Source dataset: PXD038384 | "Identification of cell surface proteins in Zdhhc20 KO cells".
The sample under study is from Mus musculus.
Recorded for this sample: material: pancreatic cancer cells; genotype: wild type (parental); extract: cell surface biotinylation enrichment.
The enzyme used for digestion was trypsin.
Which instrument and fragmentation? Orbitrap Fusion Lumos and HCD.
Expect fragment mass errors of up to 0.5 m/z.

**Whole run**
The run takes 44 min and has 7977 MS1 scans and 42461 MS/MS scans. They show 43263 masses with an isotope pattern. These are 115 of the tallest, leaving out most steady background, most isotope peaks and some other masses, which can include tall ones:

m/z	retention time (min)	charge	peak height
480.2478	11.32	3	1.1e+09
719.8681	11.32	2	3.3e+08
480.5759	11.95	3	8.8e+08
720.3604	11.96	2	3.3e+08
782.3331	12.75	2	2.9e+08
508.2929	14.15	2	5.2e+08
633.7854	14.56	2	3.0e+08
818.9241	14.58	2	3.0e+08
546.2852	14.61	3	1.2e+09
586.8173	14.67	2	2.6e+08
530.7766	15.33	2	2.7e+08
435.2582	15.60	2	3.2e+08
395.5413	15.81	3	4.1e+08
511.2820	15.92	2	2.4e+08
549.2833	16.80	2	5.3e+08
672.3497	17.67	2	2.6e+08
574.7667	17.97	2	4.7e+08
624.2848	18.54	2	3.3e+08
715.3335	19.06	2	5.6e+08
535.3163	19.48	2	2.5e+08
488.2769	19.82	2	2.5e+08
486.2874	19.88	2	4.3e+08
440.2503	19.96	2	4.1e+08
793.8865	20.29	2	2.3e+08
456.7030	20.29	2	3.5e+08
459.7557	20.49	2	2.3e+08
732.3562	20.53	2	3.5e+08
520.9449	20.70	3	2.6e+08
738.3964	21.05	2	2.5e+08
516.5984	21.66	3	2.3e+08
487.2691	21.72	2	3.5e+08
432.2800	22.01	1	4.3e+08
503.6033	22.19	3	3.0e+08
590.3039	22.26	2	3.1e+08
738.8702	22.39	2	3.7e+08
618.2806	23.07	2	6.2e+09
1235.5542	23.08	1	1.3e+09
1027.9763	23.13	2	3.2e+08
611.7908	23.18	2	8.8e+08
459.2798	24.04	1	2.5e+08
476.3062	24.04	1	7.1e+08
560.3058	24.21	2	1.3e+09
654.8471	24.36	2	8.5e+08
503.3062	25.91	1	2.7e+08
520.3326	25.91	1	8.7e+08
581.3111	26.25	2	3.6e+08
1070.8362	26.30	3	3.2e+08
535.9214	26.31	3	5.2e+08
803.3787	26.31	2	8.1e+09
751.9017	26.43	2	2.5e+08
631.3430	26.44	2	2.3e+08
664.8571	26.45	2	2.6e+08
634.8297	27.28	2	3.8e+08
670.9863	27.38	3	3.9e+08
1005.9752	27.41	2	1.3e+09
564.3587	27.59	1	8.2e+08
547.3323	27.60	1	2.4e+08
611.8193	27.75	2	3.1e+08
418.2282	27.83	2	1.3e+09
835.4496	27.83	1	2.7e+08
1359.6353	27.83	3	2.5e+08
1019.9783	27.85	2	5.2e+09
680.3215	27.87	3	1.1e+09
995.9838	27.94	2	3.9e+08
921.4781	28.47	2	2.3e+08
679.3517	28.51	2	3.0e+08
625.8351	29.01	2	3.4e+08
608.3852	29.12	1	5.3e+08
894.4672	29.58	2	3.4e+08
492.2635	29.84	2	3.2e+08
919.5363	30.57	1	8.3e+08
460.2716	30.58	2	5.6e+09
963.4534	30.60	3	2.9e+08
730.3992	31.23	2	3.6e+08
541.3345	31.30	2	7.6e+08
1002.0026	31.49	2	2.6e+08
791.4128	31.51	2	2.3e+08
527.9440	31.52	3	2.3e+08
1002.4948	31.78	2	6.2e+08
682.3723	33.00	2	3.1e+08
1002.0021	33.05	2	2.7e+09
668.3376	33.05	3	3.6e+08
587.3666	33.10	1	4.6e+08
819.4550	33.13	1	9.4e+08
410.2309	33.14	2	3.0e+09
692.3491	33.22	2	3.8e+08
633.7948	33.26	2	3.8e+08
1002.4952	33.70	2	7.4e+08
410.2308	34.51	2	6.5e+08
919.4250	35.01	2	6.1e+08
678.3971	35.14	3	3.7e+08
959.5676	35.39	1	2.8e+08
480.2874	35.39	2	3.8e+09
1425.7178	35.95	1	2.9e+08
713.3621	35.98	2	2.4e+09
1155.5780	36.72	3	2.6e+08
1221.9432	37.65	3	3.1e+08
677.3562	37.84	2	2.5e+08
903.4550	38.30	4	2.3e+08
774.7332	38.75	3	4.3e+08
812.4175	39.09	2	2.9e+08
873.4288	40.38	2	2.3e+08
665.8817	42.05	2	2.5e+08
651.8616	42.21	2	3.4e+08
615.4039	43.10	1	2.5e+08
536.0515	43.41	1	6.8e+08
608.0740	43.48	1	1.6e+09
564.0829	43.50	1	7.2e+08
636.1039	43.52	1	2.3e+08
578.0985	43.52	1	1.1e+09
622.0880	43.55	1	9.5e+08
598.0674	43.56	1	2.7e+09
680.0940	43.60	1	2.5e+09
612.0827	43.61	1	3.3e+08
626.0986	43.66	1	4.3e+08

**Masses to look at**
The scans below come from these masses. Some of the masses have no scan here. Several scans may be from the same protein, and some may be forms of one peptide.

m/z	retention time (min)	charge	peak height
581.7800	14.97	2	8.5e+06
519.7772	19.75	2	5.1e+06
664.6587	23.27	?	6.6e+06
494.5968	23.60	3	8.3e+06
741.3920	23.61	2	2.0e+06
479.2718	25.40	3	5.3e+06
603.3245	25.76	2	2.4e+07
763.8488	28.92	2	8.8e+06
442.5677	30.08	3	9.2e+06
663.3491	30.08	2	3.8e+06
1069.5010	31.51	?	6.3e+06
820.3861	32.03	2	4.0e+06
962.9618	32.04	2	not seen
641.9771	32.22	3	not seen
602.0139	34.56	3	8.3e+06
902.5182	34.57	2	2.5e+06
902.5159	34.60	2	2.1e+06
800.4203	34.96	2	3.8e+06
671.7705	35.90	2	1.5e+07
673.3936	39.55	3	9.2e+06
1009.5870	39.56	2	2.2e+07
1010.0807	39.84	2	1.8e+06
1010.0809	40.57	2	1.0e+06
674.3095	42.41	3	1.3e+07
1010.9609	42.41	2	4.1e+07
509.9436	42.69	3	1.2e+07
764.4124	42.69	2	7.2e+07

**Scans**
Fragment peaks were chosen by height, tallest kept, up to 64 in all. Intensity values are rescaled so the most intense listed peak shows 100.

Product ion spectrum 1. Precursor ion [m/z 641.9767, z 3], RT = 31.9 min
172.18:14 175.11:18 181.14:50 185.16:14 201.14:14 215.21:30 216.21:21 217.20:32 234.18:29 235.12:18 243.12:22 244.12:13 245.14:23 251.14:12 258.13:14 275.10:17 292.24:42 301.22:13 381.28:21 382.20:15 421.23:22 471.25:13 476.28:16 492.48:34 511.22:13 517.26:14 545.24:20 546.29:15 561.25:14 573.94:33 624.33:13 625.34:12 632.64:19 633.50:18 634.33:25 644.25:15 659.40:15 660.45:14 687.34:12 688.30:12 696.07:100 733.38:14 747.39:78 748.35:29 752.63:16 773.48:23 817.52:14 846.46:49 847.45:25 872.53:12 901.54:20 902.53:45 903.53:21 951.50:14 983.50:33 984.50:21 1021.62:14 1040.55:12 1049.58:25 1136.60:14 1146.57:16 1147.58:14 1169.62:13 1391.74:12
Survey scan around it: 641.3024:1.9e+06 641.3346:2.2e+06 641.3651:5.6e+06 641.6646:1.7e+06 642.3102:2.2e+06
Top hit: YQEIPFYHVWNGSQR - confident, 99%
Labelled peaks: 175.11: y1; 275.10: b2-NH3; 292.24: b2; 421.23: b3; 471.25: b7^2+; 492.48: y8^2+; 517.26: b4-NH3; 545.24: y13^3+; 561.25: y5; 573.94: y9^2+; 696.07: y11^2+; 747.39: y6; 748.35: y6 13C; 752.63: y12^2+; 846.46: y7; 847.45: y7 13C; 983.50: y8; 984.50: y8 13C; 1146.57: y9; 1147.58: y9 13C

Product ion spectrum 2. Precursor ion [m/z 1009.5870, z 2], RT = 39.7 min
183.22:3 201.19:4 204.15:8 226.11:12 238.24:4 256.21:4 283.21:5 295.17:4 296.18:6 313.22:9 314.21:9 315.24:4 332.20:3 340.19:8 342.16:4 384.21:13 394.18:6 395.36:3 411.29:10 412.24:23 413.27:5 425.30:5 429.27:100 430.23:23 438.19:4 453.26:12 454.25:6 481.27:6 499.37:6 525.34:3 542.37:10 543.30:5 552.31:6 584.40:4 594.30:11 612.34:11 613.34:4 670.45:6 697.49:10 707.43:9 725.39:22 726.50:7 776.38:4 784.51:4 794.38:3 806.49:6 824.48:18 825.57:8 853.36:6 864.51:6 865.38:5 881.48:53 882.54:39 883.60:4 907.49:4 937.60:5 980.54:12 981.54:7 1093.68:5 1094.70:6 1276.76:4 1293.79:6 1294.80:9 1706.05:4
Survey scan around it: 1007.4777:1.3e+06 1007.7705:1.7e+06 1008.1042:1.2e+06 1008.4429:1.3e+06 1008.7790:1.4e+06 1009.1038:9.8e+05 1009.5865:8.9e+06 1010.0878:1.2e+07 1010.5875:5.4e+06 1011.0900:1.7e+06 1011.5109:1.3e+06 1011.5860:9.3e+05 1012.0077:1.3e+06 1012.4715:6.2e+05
Top hit: LSLPGTGVSLLVPNGAIPQGK - confident, 99%
Labelled peaks: 183.22: b2-H2O; 201.19: b2; 204.15: y2; 296.18: b3-H2O; 314.21: b3; 332.20: y3; 411.29: b4; 412.24: y4-NH3; 413.27: y4-NH3 13C; 429.27: y4; 430.23: y4 13C; 525.34: y5-NH3; 542.37: y5; 543.30: y5 13C; 552.31: b6-NH3; 613.34: y6; 670.45: y7; 707.43: b8-H2O; 725.39: b8; 726.50: b8 13C; 794.38: b9-H2O; 864.51: y9-NH3; 881.48: y9; 882.54: y9 13C; 907.49: b10-H2O; 980.54: y10; 981.54: y10 13C; 1093.68: y11; 1276.76: y13-NH3; 1293.79: y13

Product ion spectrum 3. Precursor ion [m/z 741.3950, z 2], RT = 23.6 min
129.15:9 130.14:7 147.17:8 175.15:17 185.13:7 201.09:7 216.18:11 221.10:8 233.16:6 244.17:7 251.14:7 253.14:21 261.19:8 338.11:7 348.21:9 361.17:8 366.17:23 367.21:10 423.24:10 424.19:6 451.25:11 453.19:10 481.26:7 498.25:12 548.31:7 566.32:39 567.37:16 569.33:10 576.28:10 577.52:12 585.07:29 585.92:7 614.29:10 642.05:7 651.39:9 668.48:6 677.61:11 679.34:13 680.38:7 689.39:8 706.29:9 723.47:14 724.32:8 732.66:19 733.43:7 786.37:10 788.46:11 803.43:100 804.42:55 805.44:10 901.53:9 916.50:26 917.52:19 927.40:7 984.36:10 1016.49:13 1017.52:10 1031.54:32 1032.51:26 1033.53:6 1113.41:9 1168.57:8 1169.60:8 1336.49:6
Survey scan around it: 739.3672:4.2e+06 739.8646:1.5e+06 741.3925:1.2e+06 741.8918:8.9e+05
Top hit: LSLHDIPHAHWR - confident, 99%
Labelled peaks: 175.15: y1; 201.09: b2; 361.17: y2; 423.24: a4; 451.25: b4; 481.26: y3-NH3; 498.25: y3; 548.31: b5-H2O; 566.32: b5; 567.37: b5 13C; 569.33: y4; 585.07: y9^2+; 651.39: a6; 679.34: b6; 680.38: b6 13C; 689.39: y5-NH3; 706.29: y5; 732.66: p-H2O^2+; 786.37: y6-NH3; 803.43: y6; 804.42: y6 13C; 916.50: y7; 917.52: y7 13C; 1031.54: y8; 1032.51: y8 13C; 1168.57: y9

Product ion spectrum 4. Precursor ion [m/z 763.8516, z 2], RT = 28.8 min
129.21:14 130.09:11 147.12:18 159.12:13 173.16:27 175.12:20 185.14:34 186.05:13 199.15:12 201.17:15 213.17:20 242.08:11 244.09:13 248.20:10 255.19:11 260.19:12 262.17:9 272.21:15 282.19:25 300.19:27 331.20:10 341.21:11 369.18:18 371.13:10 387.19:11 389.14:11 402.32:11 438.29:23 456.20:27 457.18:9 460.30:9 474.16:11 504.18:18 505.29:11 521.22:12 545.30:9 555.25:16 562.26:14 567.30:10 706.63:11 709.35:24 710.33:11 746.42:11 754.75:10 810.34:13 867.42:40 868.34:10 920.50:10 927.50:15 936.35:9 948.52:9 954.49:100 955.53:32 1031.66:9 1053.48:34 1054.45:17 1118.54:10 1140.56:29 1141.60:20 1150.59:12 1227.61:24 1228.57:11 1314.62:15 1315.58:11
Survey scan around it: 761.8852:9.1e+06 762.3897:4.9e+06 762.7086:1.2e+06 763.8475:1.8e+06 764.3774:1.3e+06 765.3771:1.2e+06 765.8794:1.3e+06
Top hit: DPSSSVSGTFGCLGGR - confident, 99%
Labelled peaks: 175.12: y1; 185.14: a2; 213.17: b2; 272.21: a3 or y3-NH3; 282.19: b3-H2O; 300.19: b3; 369.18: b4-H2O; 387.19: b4; 402.32: y4; 456.20: b5-H2O; 457.18: b5-H2O 13C; 474.16: b5; 505.29: y5; 545.30: a6 or y6-NH3; 555.25: b6-H2O; 562.26: y6; 706.63: y15^2+; 709.35: y7; 710.33: y7 13C; 754.75: p-H2O^2+; 810.34: y8; 867.42: y9; 868.34: y9 13C; 954.49: y10; 955.53: y10 13C; 1053.48: y11; 1054.45: y11 13C; 1140.56: y12; 1141.60: y12 13C; 1227.61: y13; 1228.57: y13 13C; 1314.62: y14; 1315.58: y14 13C

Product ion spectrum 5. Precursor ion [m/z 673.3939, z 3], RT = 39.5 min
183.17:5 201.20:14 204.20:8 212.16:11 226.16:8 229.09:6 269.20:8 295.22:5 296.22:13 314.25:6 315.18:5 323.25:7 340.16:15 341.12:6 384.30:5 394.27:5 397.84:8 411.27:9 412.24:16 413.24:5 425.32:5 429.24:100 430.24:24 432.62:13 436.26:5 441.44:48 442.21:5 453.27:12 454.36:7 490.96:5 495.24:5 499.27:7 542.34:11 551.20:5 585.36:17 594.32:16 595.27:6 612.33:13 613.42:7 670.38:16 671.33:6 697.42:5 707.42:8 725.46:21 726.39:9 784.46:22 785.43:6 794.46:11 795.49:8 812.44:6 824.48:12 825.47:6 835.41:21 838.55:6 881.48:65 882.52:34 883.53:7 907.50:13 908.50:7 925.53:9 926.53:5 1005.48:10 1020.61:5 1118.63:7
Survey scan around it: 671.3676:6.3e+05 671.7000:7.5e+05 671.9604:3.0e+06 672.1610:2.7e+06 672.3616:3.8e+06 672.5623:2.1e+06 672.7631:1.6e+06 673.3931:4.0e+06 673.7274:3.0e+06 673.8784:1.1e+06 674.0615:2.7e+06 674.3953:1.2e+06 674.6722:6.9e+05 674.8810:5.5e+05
The same neutral mass as scan 2, in a different charge state and at about the same time. The peaks in common include scan 2's b2, b3, b4, y2, y4, y5, y7 and y9.
Top hit: LSLPGTGVSLLVPNGAIPQGK - confident, 99%
Labelled peaks: 183.17: b2-H2O; 201.20: b2; 204.20: y2; 296.22: b3-H2O; 314.25: b3; 411.27: b4; 412.24: y4-NH3; 413.24: y4-NH3 13C; 429.24: y4; 430.24: y4 13C; 441.44: y9^2+; 490.96: y10^2+; 542.34: y5; 670.38: y7; 671.33: y7 13C; 707.42: b8-H2O; 725.46: b8 or y15^2+; 784.46: y8; 785.43: y8 13C; 794.46: b9-H2O; 812.44: b9; 881.48: y9; 882.52: y9 13C; 907.50: b10-H2O; 908.50: b10-H2O 13C; 925.53: b10; 926.53: b10 13C; 1020.61: b11-H2O

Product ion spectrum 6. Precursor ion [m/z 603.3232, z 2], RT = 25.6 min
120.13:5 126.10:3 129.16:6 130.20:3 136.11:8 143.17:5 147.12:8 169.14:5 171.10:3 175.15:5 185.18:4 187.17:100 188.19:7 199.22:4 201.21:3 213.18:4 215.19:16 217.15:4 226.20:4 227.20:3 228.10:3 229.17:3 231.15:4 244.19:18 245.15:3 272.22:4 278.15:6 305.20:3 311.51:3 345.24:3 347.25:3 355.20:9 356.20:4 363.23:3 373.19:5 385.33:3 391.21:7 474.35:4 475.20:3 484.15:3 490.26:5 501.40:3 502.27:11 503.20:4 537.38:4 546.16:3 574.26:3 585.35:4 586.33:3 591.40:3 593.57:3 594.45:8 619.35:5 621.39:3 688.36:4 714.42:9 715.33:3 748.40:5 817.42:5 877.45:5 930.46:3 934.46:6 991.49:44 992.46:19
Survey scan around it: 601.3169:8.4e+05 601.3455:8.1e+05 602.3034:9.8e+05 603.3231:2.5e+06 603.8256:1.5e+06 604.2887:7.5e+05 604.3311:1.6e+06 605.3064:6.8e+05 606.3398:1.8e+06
Top hit: TLGGYLVEEPK - confident, 99%
Labelled peaks: 129.16: y1-H2O; 136.11: imm Y; 147.12: y1; 187.17: a2; 215.19: b2; 226.20: y2-H2O; 244.19: y2 or a3; 272.22: b3; 355.20: y3-H2O; 373.19: y3; 502.27: y4; 503.20: y4 13C; 594.45: p-H2O^2+; 714.42: y6; 715.33: y6 13C; 877.45: y7; 991.49: y9; 992.46: y9 13C

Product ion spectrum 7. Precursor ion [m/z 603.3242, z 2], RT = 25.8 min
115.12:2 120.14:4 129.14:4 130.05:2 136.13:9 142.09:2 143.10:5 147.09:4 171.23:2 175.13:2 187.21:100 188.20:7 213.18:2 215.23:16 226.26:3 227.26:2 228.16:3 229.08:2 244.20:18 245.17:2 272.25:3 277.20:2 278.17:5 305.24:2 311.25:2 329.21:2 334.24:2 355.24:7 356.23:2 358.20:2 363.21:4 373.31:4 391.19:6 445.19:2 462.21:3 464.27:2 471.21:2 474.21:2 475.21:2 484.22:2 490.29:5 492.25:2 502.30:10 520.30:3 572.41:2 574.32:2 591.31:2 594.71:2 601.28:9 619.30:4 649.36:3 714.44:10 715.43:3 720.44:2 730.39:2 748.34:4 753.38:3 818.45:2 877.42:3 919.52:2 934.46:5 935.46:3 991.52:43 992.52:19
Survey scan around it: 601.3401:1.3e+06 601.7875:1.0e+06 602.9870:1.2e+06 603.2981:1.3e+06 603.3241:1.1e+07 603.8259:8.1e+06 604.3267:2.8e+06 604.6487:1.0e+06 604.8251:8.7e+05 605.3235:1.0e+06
Same precursor as scan 6 and at about the same time. The peaks in common include scan 6's b2, b3, y1, y3, y4, y6, y7 and y9.
Top hit: TLGGYLVEEPK - confident, 99%
Labelled peaks: 129.14: y1-H2O; 136.13: imm Y; 147.09: y1; 187.21: a2; 215.23: b2; 226.26: y2-H2O; 244.20: y2 or a3; 272.25: b3; 311.25: b4-H2O; 355.24: y3-H2O; 373.31: y3; 474.21: b5-H2O; 484.22: y4-H2O; 492.25: b5; 502.30: y4; 601.28: y5; 714.44: y6; 715.43: y6 13C; 877.42: y7; 991.52: y9; 992.52: y9 13C

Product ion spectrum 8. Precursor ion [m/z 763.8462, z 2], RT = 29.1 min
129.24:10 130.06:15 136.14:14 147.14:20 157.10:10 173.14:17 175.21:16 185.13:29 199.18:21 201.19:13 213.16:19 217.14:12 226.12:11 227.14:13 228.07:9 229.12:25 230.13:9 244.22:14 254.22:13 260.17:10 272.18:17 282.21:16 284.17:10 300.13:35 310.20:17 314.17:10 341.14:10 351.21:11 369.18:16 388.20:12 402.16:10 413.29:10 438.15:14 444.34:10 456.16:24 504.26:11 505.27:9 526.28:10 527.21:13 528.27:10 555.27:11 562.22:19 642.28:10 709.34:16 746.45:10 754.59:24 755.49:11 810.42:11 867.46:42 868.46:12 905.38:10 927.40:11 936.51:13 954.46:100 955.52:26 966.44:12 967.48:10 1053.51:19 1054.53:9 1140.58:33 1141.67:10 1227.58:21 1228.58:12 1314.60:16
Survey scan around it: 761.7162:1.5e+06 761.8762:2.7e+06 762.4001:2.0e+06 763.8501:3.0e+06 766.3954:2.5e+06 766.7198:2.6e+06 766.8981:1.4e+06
Same precursor as scan 4 and at about the same time. Recurring here: that scan's y7, y8, y9, y10, y11, y12, y13 and y14.
Top hit: DPSSSVSGTFGCLGGR - confident, 99%
Labelled peaks: 157.10: y1-H2O; 175.21: y1; 185.13: a2; 213.16: b2; 272.18: a3 or y3-NH3; 282.21: b3-H2O; 300.13: b3; 369.18: b4-H2O; 402.16: y4; 456.16: b5-H2O; 505.27: y5; 555.27: b6-H2O; 562.22: y6; 642.28: b7-H2O; 709.34: y7; 810.42: y8; 867.46: y9; 868.46: y9 13C; 954.46: y10; 955.52: y10 13C; 1053.51: y11; 1054.53: y11 13C; 1140.58: y12; 1141.67: y12 13C; 1227.58: y13; 1228.58: y13 13C; 1314.60: y14

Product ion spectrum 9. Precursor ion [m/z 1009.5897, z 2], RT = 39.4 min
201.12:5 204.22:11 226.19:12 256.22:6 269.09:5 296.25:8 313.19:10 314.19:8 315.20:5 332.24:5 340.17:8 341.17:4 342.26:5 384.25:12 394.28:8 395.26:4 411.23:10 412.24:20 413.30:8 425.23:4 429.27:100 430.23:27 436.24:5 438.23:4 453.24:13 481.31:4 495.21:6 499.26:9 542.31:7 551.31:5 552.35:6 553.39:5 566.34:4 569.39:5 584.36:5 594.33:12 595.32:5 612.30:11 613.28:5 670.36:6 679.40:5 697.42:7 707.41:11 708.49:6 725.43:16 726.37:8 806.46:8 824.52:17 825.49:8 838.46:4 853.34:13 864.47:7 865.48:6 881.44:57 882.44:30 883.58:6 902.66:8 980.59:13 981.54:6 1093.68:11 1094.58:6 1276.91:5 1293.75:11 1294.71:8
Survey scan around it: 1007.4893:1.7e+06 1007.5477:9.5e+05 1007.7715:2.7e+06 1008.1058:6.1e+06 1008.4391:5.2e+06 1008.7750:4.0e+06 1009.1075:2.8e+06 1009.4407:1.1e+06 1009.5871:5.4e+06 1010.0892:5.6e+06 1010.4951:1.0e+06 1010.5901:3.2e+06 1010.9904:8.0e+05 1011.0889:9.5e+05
The same neutral mass as scan 5, in a different charge state and at about the same time. The peaks in common include that scan's b2, y2, y4, y5, y7 and y9.
Top hit: LSLPGTGVSLLVPNGAIPQGK - confident, 99%
Labelled peaks: 201.12: b2; 204.22: y2; 296.25: b3-H2O; 332.24: y3; 394.28: b4-NH3; 411.23: b4 or y4-H2O; 412.24: y4-NH3; 413.30: y4-NH3 13C; 429.27: y4; 430.23: y4 13C; 542.31: y5; 551.31: b6-H2O; 552.35: b6-NH3; 569.39: b6; 670.36: y7; 697.42: a8; 707.41: b8-H2O; 708.49: b8-H2O 13C; 725.43: b8; 726.37: b8 13C; 853.34: y18^2+; 864.47: y9-NH3; 881.44: y9; 882.44: y9 13C; 980.59: y10; 981.54: y10 13C; 1093.68: y11; 1094.58: y11 13C; 1293.75: y13; 1294.71: y13 13C

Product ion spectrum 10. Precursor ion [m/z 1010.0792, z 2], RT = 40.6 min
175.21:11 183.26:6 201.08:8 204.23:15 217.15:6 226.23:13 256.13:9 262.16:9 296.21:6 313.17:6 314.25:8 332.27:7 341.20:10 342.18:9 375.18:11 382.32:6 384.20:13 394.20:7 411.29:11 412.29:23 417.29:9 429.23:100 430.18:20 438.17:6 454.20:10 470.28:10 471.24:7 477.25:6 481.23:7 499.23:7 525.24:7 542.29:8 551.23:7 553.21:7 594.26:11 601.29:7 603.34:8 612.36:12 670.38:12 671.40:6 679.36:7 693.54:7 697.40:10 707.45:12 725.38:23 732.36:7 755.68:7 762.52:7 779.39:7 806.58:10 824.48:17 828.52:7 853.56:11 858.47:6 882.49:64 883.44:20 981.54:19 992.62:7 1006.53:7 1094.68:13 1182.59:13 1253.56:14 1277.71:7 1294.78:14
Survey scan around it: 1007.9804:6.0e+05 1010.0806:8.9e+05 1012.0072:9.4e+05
Against scan 9, this peptide measures about 0.98 Da heavier. The peaks in common include that scan's b2, b8, y2, y3, y4, y5, y7 and y18^2+.
Top hit: LSLPGTGVSLLVPN(+0.98)GAIPQGK - probable, 95%
Labelled peaks: 183.26: b2-H2O; 201.08: b2; 204.23: y2; 296.21: b3-H2O; 332.27: y3; 394.20: b4-NH3; 411.29: b4; 412.29: y4-NH3; 429.23: y4; 430.18: y4 13C; 525.24: y5-NH3; 542.29: y5; 551.23: b6-H2O; 670.38: y7; 671.40: y7 13C; 697.40: a8 or y14^2+; 707.45: b8-H2O; 725.38: b8; 853.56: y18^2+; 882.49: y9; 883.44: y9 13C; 981.54: y10; 1094.68: y11; 1277.71: y13-NH3; 1294.78: y13

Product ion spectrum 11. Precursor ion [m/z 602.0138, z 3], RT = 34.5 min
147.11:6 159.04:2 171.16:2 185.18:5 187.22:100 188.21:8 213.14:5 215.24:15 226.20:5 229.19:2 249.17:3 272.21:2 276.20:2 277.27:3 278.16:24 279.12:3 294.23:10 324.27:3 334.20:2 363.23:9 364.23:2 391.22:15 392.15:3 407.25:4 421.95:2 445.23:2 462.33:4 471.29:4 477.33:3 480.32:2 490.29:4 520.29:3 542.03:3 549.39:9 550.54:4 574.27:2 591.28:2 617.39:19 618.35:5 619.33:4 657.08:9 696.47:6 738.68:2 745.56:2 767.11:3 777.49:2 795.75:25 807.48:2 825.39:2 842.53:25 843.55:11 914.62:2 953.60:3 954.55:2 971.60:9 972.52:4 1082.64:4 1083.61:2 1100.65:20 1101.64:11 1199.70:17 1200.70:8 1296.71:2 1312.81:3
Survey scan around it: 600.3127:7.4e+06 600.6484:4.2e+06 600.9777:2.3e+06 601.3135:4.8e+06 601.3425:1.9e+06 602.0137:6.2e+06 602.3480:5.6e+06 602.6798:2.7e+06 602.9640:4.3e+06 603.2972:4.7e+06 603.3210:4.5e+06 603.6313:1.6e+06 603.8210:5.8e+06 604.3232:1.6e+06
Against scan 7, the neutral mass is about 598.39 Da heavier. Shared peaks include scan 7's b2, b3 and y1. Moved by the same mass: that scan's y3 to 971.60 (y8 here), y4 to 1100.65 (y9 here), y5 to 1199.70 (y10 here), y6 to 1312.81 (y11 here).
Top hit: TLGGYLVEEPKPLLFK - confident, 99%
Labelled peaks: 147.11: y1; 187.22: a2; 215.24: b2; 272.21: b3; 276.20: y2-H2O; 294.23: y2; 407.25: y3; 477.33: y8-H2O^2+; 520.29: y4; 617.39: y5; 618.35: y5 13C; 657.08: y11^2+; 738.68: y12^2+; 745.56: y6; 767.11: y13^2+; 795.75: y14^2+; 842.53: y7; 843.55: y7 13C; 953.60: y8-H2O; 971.60: y8; 972.52: y8 13C; 1082.64: y9-H2O; 1100.65: y9; 1101.64: y9 13C; 1199.70: y10; 1200.70: y10 13C; 1312.81: y11

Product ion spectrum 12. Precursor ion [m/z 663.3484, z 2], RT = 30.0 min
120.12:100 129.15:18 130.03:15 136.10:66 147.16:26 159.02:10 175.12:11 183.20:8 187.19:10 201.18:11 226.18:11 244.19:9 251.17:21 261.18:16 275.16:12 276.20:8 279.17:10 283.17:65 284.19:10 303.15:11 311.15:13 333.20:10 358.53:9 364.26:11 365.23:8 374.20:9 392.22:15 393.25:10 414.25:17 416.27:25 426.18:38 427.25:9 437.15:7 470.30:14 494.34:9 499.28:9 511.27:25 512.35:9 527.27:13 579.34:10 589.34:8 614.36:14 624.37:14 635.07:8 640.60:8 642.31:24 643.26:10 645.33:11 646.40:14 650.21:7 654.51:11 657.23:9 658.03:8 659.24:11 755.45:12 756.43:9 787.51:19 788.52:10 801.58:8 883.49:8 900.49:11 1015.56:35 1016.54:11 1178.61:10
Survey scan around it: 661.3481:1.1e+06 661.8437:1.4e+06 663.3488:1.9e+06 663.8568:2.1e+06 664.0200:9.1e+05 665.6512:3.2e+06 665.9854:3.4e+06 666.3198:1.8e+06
Top hit: FYDLYLHINK - confident, 99%
Labelled peaks: 129.15: y1-H2O; 136.10: imm Y; 147.16: y1; 244.19: y2-NH3; 261.18: y2; 283.17: a2; 311.15: b2; 374.20: y3; 426.18: b3; 427.25: b3 13C; 511.27: y4; 512.35: y4 13C; 624.37: y5; 654.51: p-H2O^2+; 787.51: y6; 788.52: y6 13C; 883.49: y7-NH3; 900.49: y7; 1015.56: y8; 1016.54: y8 13C; 1178.61: y9

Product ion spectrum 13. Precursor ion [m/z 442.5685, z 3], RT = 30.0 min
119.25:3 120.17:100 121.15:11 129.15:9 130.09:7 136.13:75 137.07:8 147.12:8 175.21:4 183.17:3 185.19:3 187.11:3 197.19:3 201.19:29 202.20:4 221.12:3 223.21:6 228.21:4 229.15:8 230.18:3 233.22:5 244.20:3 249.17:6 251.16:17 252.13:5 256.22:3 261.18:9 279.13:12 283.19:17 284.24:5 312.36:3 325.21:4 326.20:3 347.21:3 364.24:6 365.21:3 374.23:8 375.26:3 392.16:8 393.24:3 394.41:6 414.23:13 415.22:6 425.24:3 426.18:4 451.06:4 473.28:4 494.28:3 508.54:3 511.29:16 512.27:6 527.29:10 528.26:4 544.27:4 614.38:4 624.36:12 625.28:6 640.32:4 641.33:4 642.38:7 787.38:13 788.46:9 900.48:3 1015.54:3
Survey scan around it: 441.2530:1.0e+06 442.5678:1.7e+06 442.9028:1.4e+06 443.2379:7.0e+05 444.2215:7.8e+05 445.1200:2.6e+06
The same neutral mass as scan 12, at another charge and at about the same time. The peaks in common include scan 12's y1, y2, y3, y4, y5, y6, y7 and y8.
Top hit: FYDLYLHINK - confident, 99%
Labelled peaks: 120.17: imm F; 129.15: y1-H2O; 136.13: imm Y; 147.12: y1; 261.18: y2; 283.19: a2; 374.23: y3; 394.41: y6^2+; 426.18: b3; 494.28: y4-NH3; 511.29: y4; 512.27: y4 13C; 624.36: y5; 625.28: y5 13C; 787.38: y6; 788.46: y6 13C; 900.48: y7; 1015.54: y8

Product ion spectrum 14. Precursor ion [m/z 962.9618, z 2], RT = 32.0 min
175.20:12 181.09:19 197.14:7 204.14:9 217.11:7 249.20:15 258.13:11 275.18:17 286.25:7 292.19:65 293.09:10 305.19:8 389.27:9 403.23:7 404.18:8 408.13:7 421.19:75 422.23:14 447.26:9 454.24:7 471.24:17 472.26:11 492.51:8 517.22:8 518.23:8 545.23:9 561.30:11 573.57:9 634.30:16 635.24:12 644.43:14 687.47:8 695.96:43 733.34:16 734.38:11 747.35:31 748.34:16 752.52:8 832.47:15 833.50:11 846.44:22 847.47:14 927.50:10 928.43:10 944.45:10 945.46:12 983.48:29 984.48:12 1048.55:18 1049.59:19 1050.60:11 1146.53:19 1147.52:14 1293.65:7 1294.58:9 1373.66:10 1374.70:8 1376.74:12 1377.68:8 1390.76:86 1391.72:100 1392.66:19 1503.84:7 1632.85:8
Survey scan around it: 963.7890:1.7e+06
Top hit: YQEIPFYHVWNGSQR at M+1 - confident, 99%
Labelled peaks: 175.20: y1; 275.18: b2-NH3; 286.25: y2-NH3; 292.19: b2; 403.23: b3-H2O; 404.18: b3-NH3; 421.19: b3; 422.23: b3 13C; 447.26: y4; 492.51: y8^2+; 517.22: b4-NH3; 561.30: y5; 695.96: y11^2+; 747.35: y6; 748.34: y6 13C; 752.52: y12^2+; 846.44: y7; 847.47: y7 13C; 983.48: y8; 984.48: y8 13C; 1146.53: y9; 1147.52: y9 13C; 1293.65: y10; 1373.66: y11-NH3; 1374.70: y11-NH3 13C; 1390.76: y11; 1503.84: y12; 1632.85: y13

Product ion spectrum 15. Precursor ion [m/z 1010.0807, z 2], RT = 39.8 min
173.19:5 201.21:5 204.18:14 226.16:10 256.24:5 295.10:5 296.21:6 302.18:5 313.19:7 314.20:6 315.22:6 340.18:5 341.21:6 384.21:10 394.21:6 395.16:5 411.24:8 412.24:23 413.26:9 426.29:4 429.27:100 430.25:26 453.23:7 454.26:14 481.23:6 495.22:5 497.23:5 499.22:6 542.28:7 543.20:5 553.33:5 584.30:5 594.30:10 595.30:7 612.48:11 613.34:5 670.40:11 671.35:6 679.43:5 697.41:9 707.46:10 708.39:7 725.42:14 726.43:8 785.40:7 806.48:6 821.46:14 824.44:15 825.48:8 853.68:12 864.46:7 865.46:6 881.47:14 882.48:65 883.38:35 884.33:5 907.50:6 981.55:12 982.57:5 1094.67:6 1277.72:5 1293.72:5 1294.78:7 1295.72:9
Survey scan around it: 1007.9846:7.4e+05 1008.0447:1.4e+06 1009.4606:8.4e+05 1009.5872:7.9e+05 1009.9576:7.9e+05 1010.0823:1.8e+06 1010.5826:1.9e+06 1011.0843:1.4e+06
Same precursor as scan 10. Recurring here: scan 10's y4, y5, y7, y9, y10, y11, y13 and y18^2+.
Top hit: LSLPGTGVSLLVPN(+0.98)GAIPQGK - probable, 90%
Labelled peaks: 173.19: a2; 201.21: b2; 204.18: y2; 296.21: b3-H2O; 394.21: b4-NH3; 411.24: b4; 412.24: y4-NH3; 413.26: y4-NH3 13C; 429.27: y4; 430.25: y4 13C; 542.28: y5; 613.34: y6; 670.40: y7; 697.41: a8 or y14^2+; 707.46: b8-H2O; 725.42: b8; 726.43: b8 13C; 785.40: y8; 853.68: y18^2+; 864.46: y9-H2O; 882.48: y9; 883.38: y9 13C; 907.50: b10-H2O; 981.55: y10; 982.57: y10 13C; 1094.67: y11; 1277.72: y13-NH3; 1294.78: y13

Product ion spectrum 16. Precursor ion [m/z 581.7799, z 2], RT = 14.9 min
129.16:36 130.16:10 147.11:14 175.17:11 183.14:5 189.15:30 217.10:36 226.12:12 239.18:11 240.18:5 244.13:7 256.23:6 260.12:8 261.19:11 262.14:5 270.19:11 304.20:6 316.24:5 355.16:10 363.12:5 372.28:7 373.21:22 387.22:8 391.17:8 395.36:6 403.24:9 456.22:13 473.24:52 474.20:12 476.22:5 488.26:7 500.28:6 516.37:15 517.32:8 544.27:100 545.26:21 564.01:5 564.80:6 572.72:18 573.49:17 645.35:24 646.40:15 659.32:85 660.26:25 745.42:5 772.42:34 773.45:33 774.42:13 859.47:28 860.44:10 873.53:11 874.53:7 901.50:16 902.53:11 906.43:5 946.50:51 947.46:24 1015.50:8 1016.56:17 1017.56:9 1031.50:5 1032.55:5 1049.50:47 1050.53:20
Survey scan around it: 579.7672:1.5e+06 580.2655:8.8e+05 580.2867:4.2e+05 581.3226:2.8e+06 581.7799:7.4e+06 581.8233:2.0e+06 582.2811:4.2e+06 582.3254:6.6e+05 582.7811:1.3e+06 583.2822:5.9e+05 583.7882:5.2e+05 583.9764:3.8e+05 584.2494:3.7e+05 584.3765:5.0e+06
Top hit: ICSSLDAPNSR - confident, 99%
Labelled peaks: 175.17: y1; 189.15: a2; 217.10: b2; 244.13: y2-H2O; 262.14: y2; 304.20: b3; 363.12: a4; 373.21: b4-H2O; 391.17: b4; 456.22: y4-NH3; 473.24: y4; 474.20: y4 13C; 476.22: a5; 516.37: y10-H2O^2+; 544.27: y5; 545.26: y5 13C; 572.72: p-H2O^2+; 659.32: y6; 660.26: y6 13C; 772.42: y7; 859.47: y8; 860.44: y8 13C; 901.50: b9; 902.53: b9 13C; 946.50: y9; 947.46: y9 13C; 1031.50: y10-H2O; 1049.50: y10; 1050.53: y10 13C

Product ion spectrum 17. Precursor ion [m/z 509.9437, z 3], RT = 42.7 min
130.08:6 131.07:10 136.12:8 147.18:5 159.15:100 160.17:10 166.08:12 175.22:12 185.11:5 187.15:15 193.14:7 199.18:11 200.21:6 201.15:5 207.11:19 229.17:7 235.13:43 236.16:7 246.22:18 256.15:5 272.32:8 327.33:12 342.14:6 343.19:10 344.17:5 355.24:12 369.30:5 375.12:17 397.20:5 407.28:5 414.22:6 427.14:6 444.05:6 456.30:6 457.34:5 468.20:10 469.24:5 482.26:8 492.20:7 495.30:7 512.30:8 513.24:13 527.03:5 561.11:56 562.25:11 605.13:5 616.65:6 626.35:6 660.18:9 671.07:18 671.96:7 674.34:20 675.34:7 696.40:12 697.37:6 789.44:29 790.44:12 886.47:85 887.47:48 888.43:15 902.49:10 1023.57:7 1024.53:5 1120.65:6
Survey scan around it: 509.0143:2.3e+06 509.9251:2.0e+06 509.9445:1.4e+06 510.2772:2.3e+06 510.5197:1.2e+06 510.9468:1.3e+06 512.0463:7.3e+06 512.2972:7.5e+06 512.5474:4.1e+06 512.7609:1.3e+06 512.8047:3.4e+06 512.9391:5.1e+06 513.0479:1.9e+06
Top hit: ASPTGVILDLWEAR - confident, 99%
Labelled peaks: 131.07: a2; 159.15: imm W; 175.22: y1; 229.17: y2-NH3; 246.22: y2; 256.15: b3; 375.12: y3; 414.22: b5; 495.30: b6-H2O; 513.24: b6; 561.11: y4; 562.25: y4 13C; 626.35: b7; 674.34: y5; 675.34: y5 13C; 789.44: y6; 790.44: y6 13C; 902.49: y7

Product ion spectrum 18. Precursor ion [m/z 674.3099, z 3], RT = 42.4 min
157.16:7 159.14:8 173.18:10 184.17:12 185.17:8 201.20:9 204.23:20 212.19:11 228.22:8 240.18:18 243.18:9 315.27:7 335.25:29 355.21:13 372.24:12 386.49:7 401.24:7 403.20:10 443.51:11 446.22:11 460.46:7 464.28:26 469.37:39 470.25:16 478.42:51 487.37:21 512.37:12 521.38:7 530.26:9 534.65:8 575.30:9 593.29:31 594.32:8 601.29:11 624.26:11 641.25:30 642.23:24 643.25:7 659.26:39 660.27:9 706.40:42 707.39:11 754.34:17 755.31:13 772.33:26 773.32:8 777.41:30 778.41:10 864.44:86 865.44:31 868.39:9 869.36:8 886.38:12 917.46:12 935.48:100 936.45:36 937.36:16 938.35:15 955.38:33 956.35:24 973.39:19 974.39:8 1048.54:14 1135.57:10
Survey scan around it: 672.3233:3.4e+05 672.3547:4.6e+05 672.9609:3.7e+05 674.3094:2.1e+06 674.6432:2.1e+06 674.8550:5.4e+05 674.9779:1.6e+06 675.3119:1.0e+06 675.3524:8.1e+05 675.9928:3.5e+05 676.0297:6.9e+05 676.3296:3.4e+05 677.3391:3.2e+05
Top hit: QQDDGDLNSLASALEEMGK - confident, 99%
Labelled peaks: 204.23: y2; 240.18: b2-NH3; 335.25: y3; 355.21: b3-NH3; 372.24: b3; 446.22: y4-H2O; 464.28: y4; 478.42: b9-H2O^2+; 487.37: b9^2+; 534.65: b10-H2O^2+; 575.30: y5-H2O; 593.29: y5; 594.32: y5 13C; 641.25: b6-H2O; 659.26: b6; 660.27: b6 13C; 706.40: y6; 707.39: y6 13C; 754.34: b7-H2O; 772.33: b7; 773.32: b7 13C; 777.41: y7; 778.41: y7 13C; 864.44: y8; 865.44: y8 13C; 868.39: b8-H2O; 886.38: b8; 917.46: y9-H2O; 935.48: y9; 936.45: y9 13C; 955.38: b9-H2O; 956.35: b9-H2O 13C; 973.39: b9; 974.39: b9 13C; 1048.54: y10; 1135.57: y11

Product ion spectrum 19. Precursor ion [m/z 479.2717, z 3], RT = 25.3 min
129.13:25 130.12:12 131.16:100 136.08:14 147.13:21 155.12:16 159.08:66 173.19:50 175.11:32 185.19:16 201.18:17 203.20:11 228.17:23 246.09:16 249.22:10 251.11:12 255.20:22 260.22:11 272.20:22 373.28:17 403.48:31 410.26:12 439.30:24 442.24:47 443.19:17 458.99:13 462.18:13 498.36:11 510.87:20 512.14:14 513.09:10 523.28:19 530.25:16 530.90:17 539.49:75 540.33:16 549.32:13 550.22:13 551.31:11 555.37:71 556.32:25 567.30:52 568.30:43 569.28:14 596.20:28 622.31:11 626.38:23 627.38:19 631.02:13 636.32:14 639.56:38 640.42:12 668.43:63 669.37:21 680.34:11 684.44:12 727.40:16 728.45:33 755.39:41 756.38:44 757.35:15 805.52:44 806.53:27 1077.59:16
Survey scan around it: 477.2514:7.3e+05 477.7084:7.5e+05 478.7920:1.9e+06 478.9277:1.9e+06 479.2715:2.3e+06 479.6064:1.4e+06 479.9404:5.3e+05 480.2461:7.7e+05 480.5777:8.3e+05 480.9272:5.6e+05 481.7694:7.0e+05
Top hit: SASLGSQHLLGLPR - confident, 99%
Labelled peaks: 131.16: a2; 159.08: b2; 175.11: y1; 228.17: b3-H2O; 246.09: b3; 272.20: y2; 403.48: y7^2+; 442.24: y4; 443.19: y4 13C; 510.87: y9^2+; 539.49: y10^2+; 555.37: y5; 556.32: y5 13C; 596.20: y11^2+; 622.31: b13-H2O^2+; 639.56: y12^2+; 668.43: y6; 669.37: y6 13C; 805.52: y7; 806.53: y7 13C; 1077.59: y10

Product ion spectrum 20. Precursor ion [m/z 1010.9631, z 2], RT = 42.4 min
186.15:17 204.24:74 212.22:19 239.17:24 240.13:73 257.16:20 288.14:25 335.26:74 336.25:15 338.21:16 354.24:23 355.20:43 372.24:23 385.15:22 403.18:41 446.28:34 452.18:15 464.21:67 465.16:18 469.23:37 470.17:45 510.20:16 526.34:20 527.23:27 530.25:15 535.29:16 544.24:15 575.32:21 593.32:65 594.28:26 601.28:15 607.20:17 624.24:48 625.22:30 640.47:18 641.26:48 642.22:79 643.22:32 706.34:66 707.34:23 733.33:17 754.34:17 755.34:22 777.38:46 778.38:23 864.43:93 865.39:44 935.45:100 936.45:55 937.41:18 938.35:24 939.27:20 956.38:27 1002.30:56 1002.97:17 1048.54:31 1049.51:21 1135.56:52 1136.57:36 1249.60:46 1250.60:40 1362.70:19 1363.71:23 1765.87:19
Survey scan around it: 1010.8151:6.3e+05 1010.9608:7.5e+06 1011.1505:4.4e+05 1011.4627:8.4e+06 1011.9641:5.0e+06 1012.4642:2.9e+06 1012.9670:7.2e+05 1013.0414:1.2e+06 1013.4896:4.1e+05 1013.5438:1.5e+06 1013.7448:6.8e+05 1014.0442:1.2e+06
The same neutral mass as scan 18, at another charge and at about the same time. Shared peaks include scan 18's y4, y5, y6, y7, y8, y9, y10 and y11.
Top hit: QQDDGDLNSLASALEEMGK - confident, 99%
Labelled peaks: 186.15: y2-H2O; 204.24: y2; 239.17: b2-H2O; 240.13: b2-NH3; 257.16: b2; 335.26: y3; 354.24: b3-H2O; 355.20: b3-NH3; 372.24: b3; 464.21: y4; 465.16: y4 13C; 469.23: b4-H2O; 470.17: b4-NH3; 527.23: b5-NH3; 544.24: b5; 575.32: y5-H2O; 593.32: y5; 594.28: y5 13C; 641.26: b6-H2O; 642.22: b6-NH3; 643.22: b6-NH3 13C; 706.34: y6; 707.34: y6 13C; 754.34: b7-H2O; 755.34: b7-NH3; 777.38: y7; 778.38: y7 13C; 864.43: y8; 865.39: y8 13C; 935.45: y9; 936.45: y9 13C; 956.38: b9-NH3; 1002.30: p-H2O^2+; 1048.54: y10; 1049.51: y10 13C; 1135.56: y11; 1136.57: y11 13C; 1249.60: y12; 1250.60: y12 13C; 1362.70: y13

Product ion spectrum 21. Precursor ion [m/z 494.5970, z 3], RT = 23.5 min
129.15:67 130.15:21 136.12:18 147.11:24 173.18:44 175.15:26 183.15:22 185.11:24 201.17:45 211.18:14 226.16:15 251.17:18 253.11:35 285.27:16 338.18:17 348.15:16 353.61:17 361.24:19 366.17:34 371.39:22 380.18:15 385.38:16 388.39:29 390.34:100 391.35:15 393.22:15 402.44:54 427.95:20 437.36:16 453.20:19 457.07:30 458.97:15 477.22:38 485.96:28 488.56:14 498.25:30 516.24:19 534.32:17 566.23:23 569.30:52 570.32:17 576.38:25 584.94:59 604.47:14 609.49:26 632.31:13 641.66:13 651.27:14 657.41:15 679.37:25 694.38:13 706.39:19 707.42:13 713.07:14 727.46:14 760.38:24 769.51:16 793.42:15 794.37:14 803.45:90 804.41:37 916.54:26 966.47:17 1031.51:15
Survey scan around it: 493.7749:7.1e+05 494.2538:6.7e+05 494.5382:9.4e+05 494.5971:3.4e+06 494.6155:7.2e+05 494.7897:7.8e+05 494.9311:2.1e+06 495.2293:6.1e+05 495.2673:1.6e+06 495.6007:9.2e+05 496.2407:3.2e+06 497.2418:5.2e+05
The same neutral mass as scan 3, at another charge and at about the same time. Shared peaks include scan 3's y2, y3, y4, y5, y6, y7, y8 and y9^2+.
Top hit: LSLHDIPHAHWR - confident, 99%
Labelled peaks: 173.18: a2; 175.15: y1; 183.15: b2-H2O; 201.17: b2; 226.16: b4^2+; 285.27: y4^2+; 361.24: y2; 390.34: y9^3+; 402.44: y6^2+; 457.07: y11^3+ or b8^2+; 458.97: y7^2+; 498.25: y3; 516.24: y8^2+; 566.23: b5; 569.30: y4; 570.32: y4 13C; 584.94: y9^2+; 641.66: y10^2+; 679.37: b6; 706.39: y5; 803.45: y6; 804.41: y6 13C; 916.54: y7; 1031.51: y8

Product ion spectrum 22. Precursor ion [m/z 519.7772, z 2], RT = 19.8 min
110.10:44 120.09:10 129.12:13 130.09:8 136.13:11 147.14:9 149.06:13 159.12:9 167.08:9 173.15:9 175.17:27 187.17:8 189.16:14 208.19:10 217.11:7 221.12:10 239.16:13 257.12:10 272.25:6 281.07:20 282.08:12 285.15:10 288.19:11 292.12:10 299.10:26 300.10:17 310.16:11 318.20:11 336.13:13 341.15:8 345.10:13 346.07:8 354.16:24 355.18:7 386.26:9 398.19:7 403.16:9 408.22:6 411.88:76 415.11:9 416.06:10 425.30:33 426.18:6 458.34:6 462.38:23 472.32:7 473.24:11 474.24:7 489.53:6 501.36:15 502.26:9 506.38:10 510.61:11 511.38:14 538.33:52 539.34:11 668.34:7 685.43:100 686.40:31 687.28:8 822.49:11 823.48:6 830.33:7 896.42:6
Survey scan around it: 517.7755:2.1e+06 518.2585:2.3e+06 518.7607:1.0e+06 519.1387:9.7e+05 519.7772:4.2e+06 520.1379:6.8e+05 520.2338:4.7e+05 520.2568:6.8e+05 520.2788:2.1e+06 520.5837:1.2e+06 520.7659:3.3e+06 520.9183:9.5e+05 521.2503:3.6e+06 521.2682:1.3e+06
Top hit: DTHFLHLR - confident, 99%
Labelled peaks: 110.10: imm H; 120.09: imm F; 175.17: y1; 189.16: a2; 217.11: b2; 288.19: y2; 336.13: b3-H2O; 354.16: b3; 355.18: b3 13C; 408.22: y3-NH3; 411.88: y6^2+; 425.30: y3; 426.18: y3 13C; 462.38: y7^2+; 473.24: a4; 501.36: b4; 538.33: y4; 539.34: y4 13C; 668.34: y5-NH3; 685.43: y5; 686.40: y5 13C; 822.49: y6; 823.48: y6 13C

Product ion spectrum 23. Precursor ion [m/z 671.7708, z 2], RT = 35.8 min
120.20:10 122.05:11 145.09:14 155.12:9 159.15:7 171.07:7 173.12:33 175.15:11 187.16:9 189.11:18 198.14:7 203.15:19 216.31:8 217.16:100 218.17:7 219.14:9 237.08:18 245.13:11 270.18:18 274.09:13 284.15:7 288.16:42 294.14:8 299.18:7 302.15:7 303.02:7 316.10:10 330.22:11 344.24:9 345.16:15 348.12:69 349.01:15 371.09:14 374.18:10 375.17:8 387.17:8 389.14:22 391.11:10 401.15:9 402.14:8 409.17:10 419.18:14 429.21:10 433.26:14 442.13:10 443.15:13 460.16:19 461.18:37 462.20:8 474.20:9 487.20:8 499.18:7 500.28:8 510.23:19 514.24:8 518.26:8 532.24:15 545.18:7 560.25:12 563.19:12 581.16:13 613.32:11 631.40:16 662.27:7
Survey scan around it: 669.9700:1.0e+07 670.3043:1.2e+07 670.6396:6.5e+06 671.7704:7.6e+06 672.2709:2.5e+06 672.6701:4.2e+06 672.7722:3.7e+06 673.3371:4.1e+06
Top hit: SEMLVAMATDGDC - confident, 99%
Labelled peaks: 122.05: y1; 189.11: a2; 217.16: b2; 237.08: y2; 294.14: y3; 348.12: b3; 391.11: y4-H2O; 409.17: y4; 433.26: a4; 443.15: b4-H2O; 461.18: b4; 462.20: b4 13C; 510.23: y5; 532.24: a5; 560.25: b5; 563.19: y6-H2O; 581.16: y6; 613.32: b6-H2O; 631.40: b6

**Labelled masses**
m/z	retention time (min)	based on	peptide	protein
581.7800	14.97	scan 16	ICSSLDAPNSR	Unc5b
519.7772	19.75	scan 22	DTHFLHLR	Unc5b
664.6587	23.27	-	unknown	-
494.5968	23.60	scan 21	LSLHDIPHAHWR	Unc5b
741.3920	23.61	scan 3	LSLHDIPHAHWR	Unc5b
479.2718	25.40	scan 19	SASLGSQHLLGLPR	Unc5b
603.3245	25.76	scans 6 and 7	TLGGYLVEEPK	Unc5b
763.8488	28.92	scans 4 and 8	DPSSSVSGTFGCLGGR	Unc5b
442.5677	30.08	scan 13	FYDLYLHINK	Unc5b
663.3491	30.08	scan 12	FYDLYLHINK	Unc5b
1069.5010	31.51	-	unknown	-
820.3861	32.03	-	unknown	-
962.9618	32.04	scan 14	YQEIPFYHVWNGSQR at M+1	Unc5b
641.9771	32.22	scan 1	YQEIPFYHVWNGSQR	Unc5b
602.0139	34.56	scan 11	TLGGYLVEEPKPLLFK	Unc5b
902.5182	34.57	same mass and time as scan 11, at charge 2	TLGGYLVEEPKPLLFK	Unc5b
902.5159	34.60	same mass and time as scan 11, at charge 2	TLGGYLVEEPKPLLFK	Unc5b
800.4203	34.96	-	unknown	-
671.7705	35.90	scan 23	SEMLVAMATDGDC	Unc5b
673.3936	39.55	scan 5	LSLPGTGVSLLVPNGAIPQGK	Unc5b
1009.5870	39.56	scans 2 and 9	LSLPGTGVSLLVPNGAIPQGK	Unc5b
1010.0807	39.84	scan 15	LSLPGTGVSLLVPN(+0.98)GAIPQGK	Unc5b
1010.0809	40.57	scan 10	LSLPGTGVSLLVPN(+0.98)GAIPQGK	Unc5b
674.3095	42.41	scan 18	QQDDGDLNSLASALEEMGK	Unc5b
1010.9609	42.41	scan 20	QQDDGDLNSLASALEEMGK	Unc5b
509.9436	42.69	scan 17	ASPTGVILDLWEAR	Unc5b
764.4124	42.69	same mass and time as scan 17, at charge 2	ASPTGVILDLWEAR	Unc5b

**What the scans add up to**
- Scans 1, 2, 3, 4, 5, 6, 7, 8, 9, 10, 11, 12, 13, 14, 15, 16, 17, 18, 19, 20, 21, 22 and 23: 13 peptides of Netrin receptor UNC5B (Unc5b, Q8K1S3). These scans cover residues 518-586, 733-748, 756-767, 774-788, 866-876 and 900-945 of its 945 residues.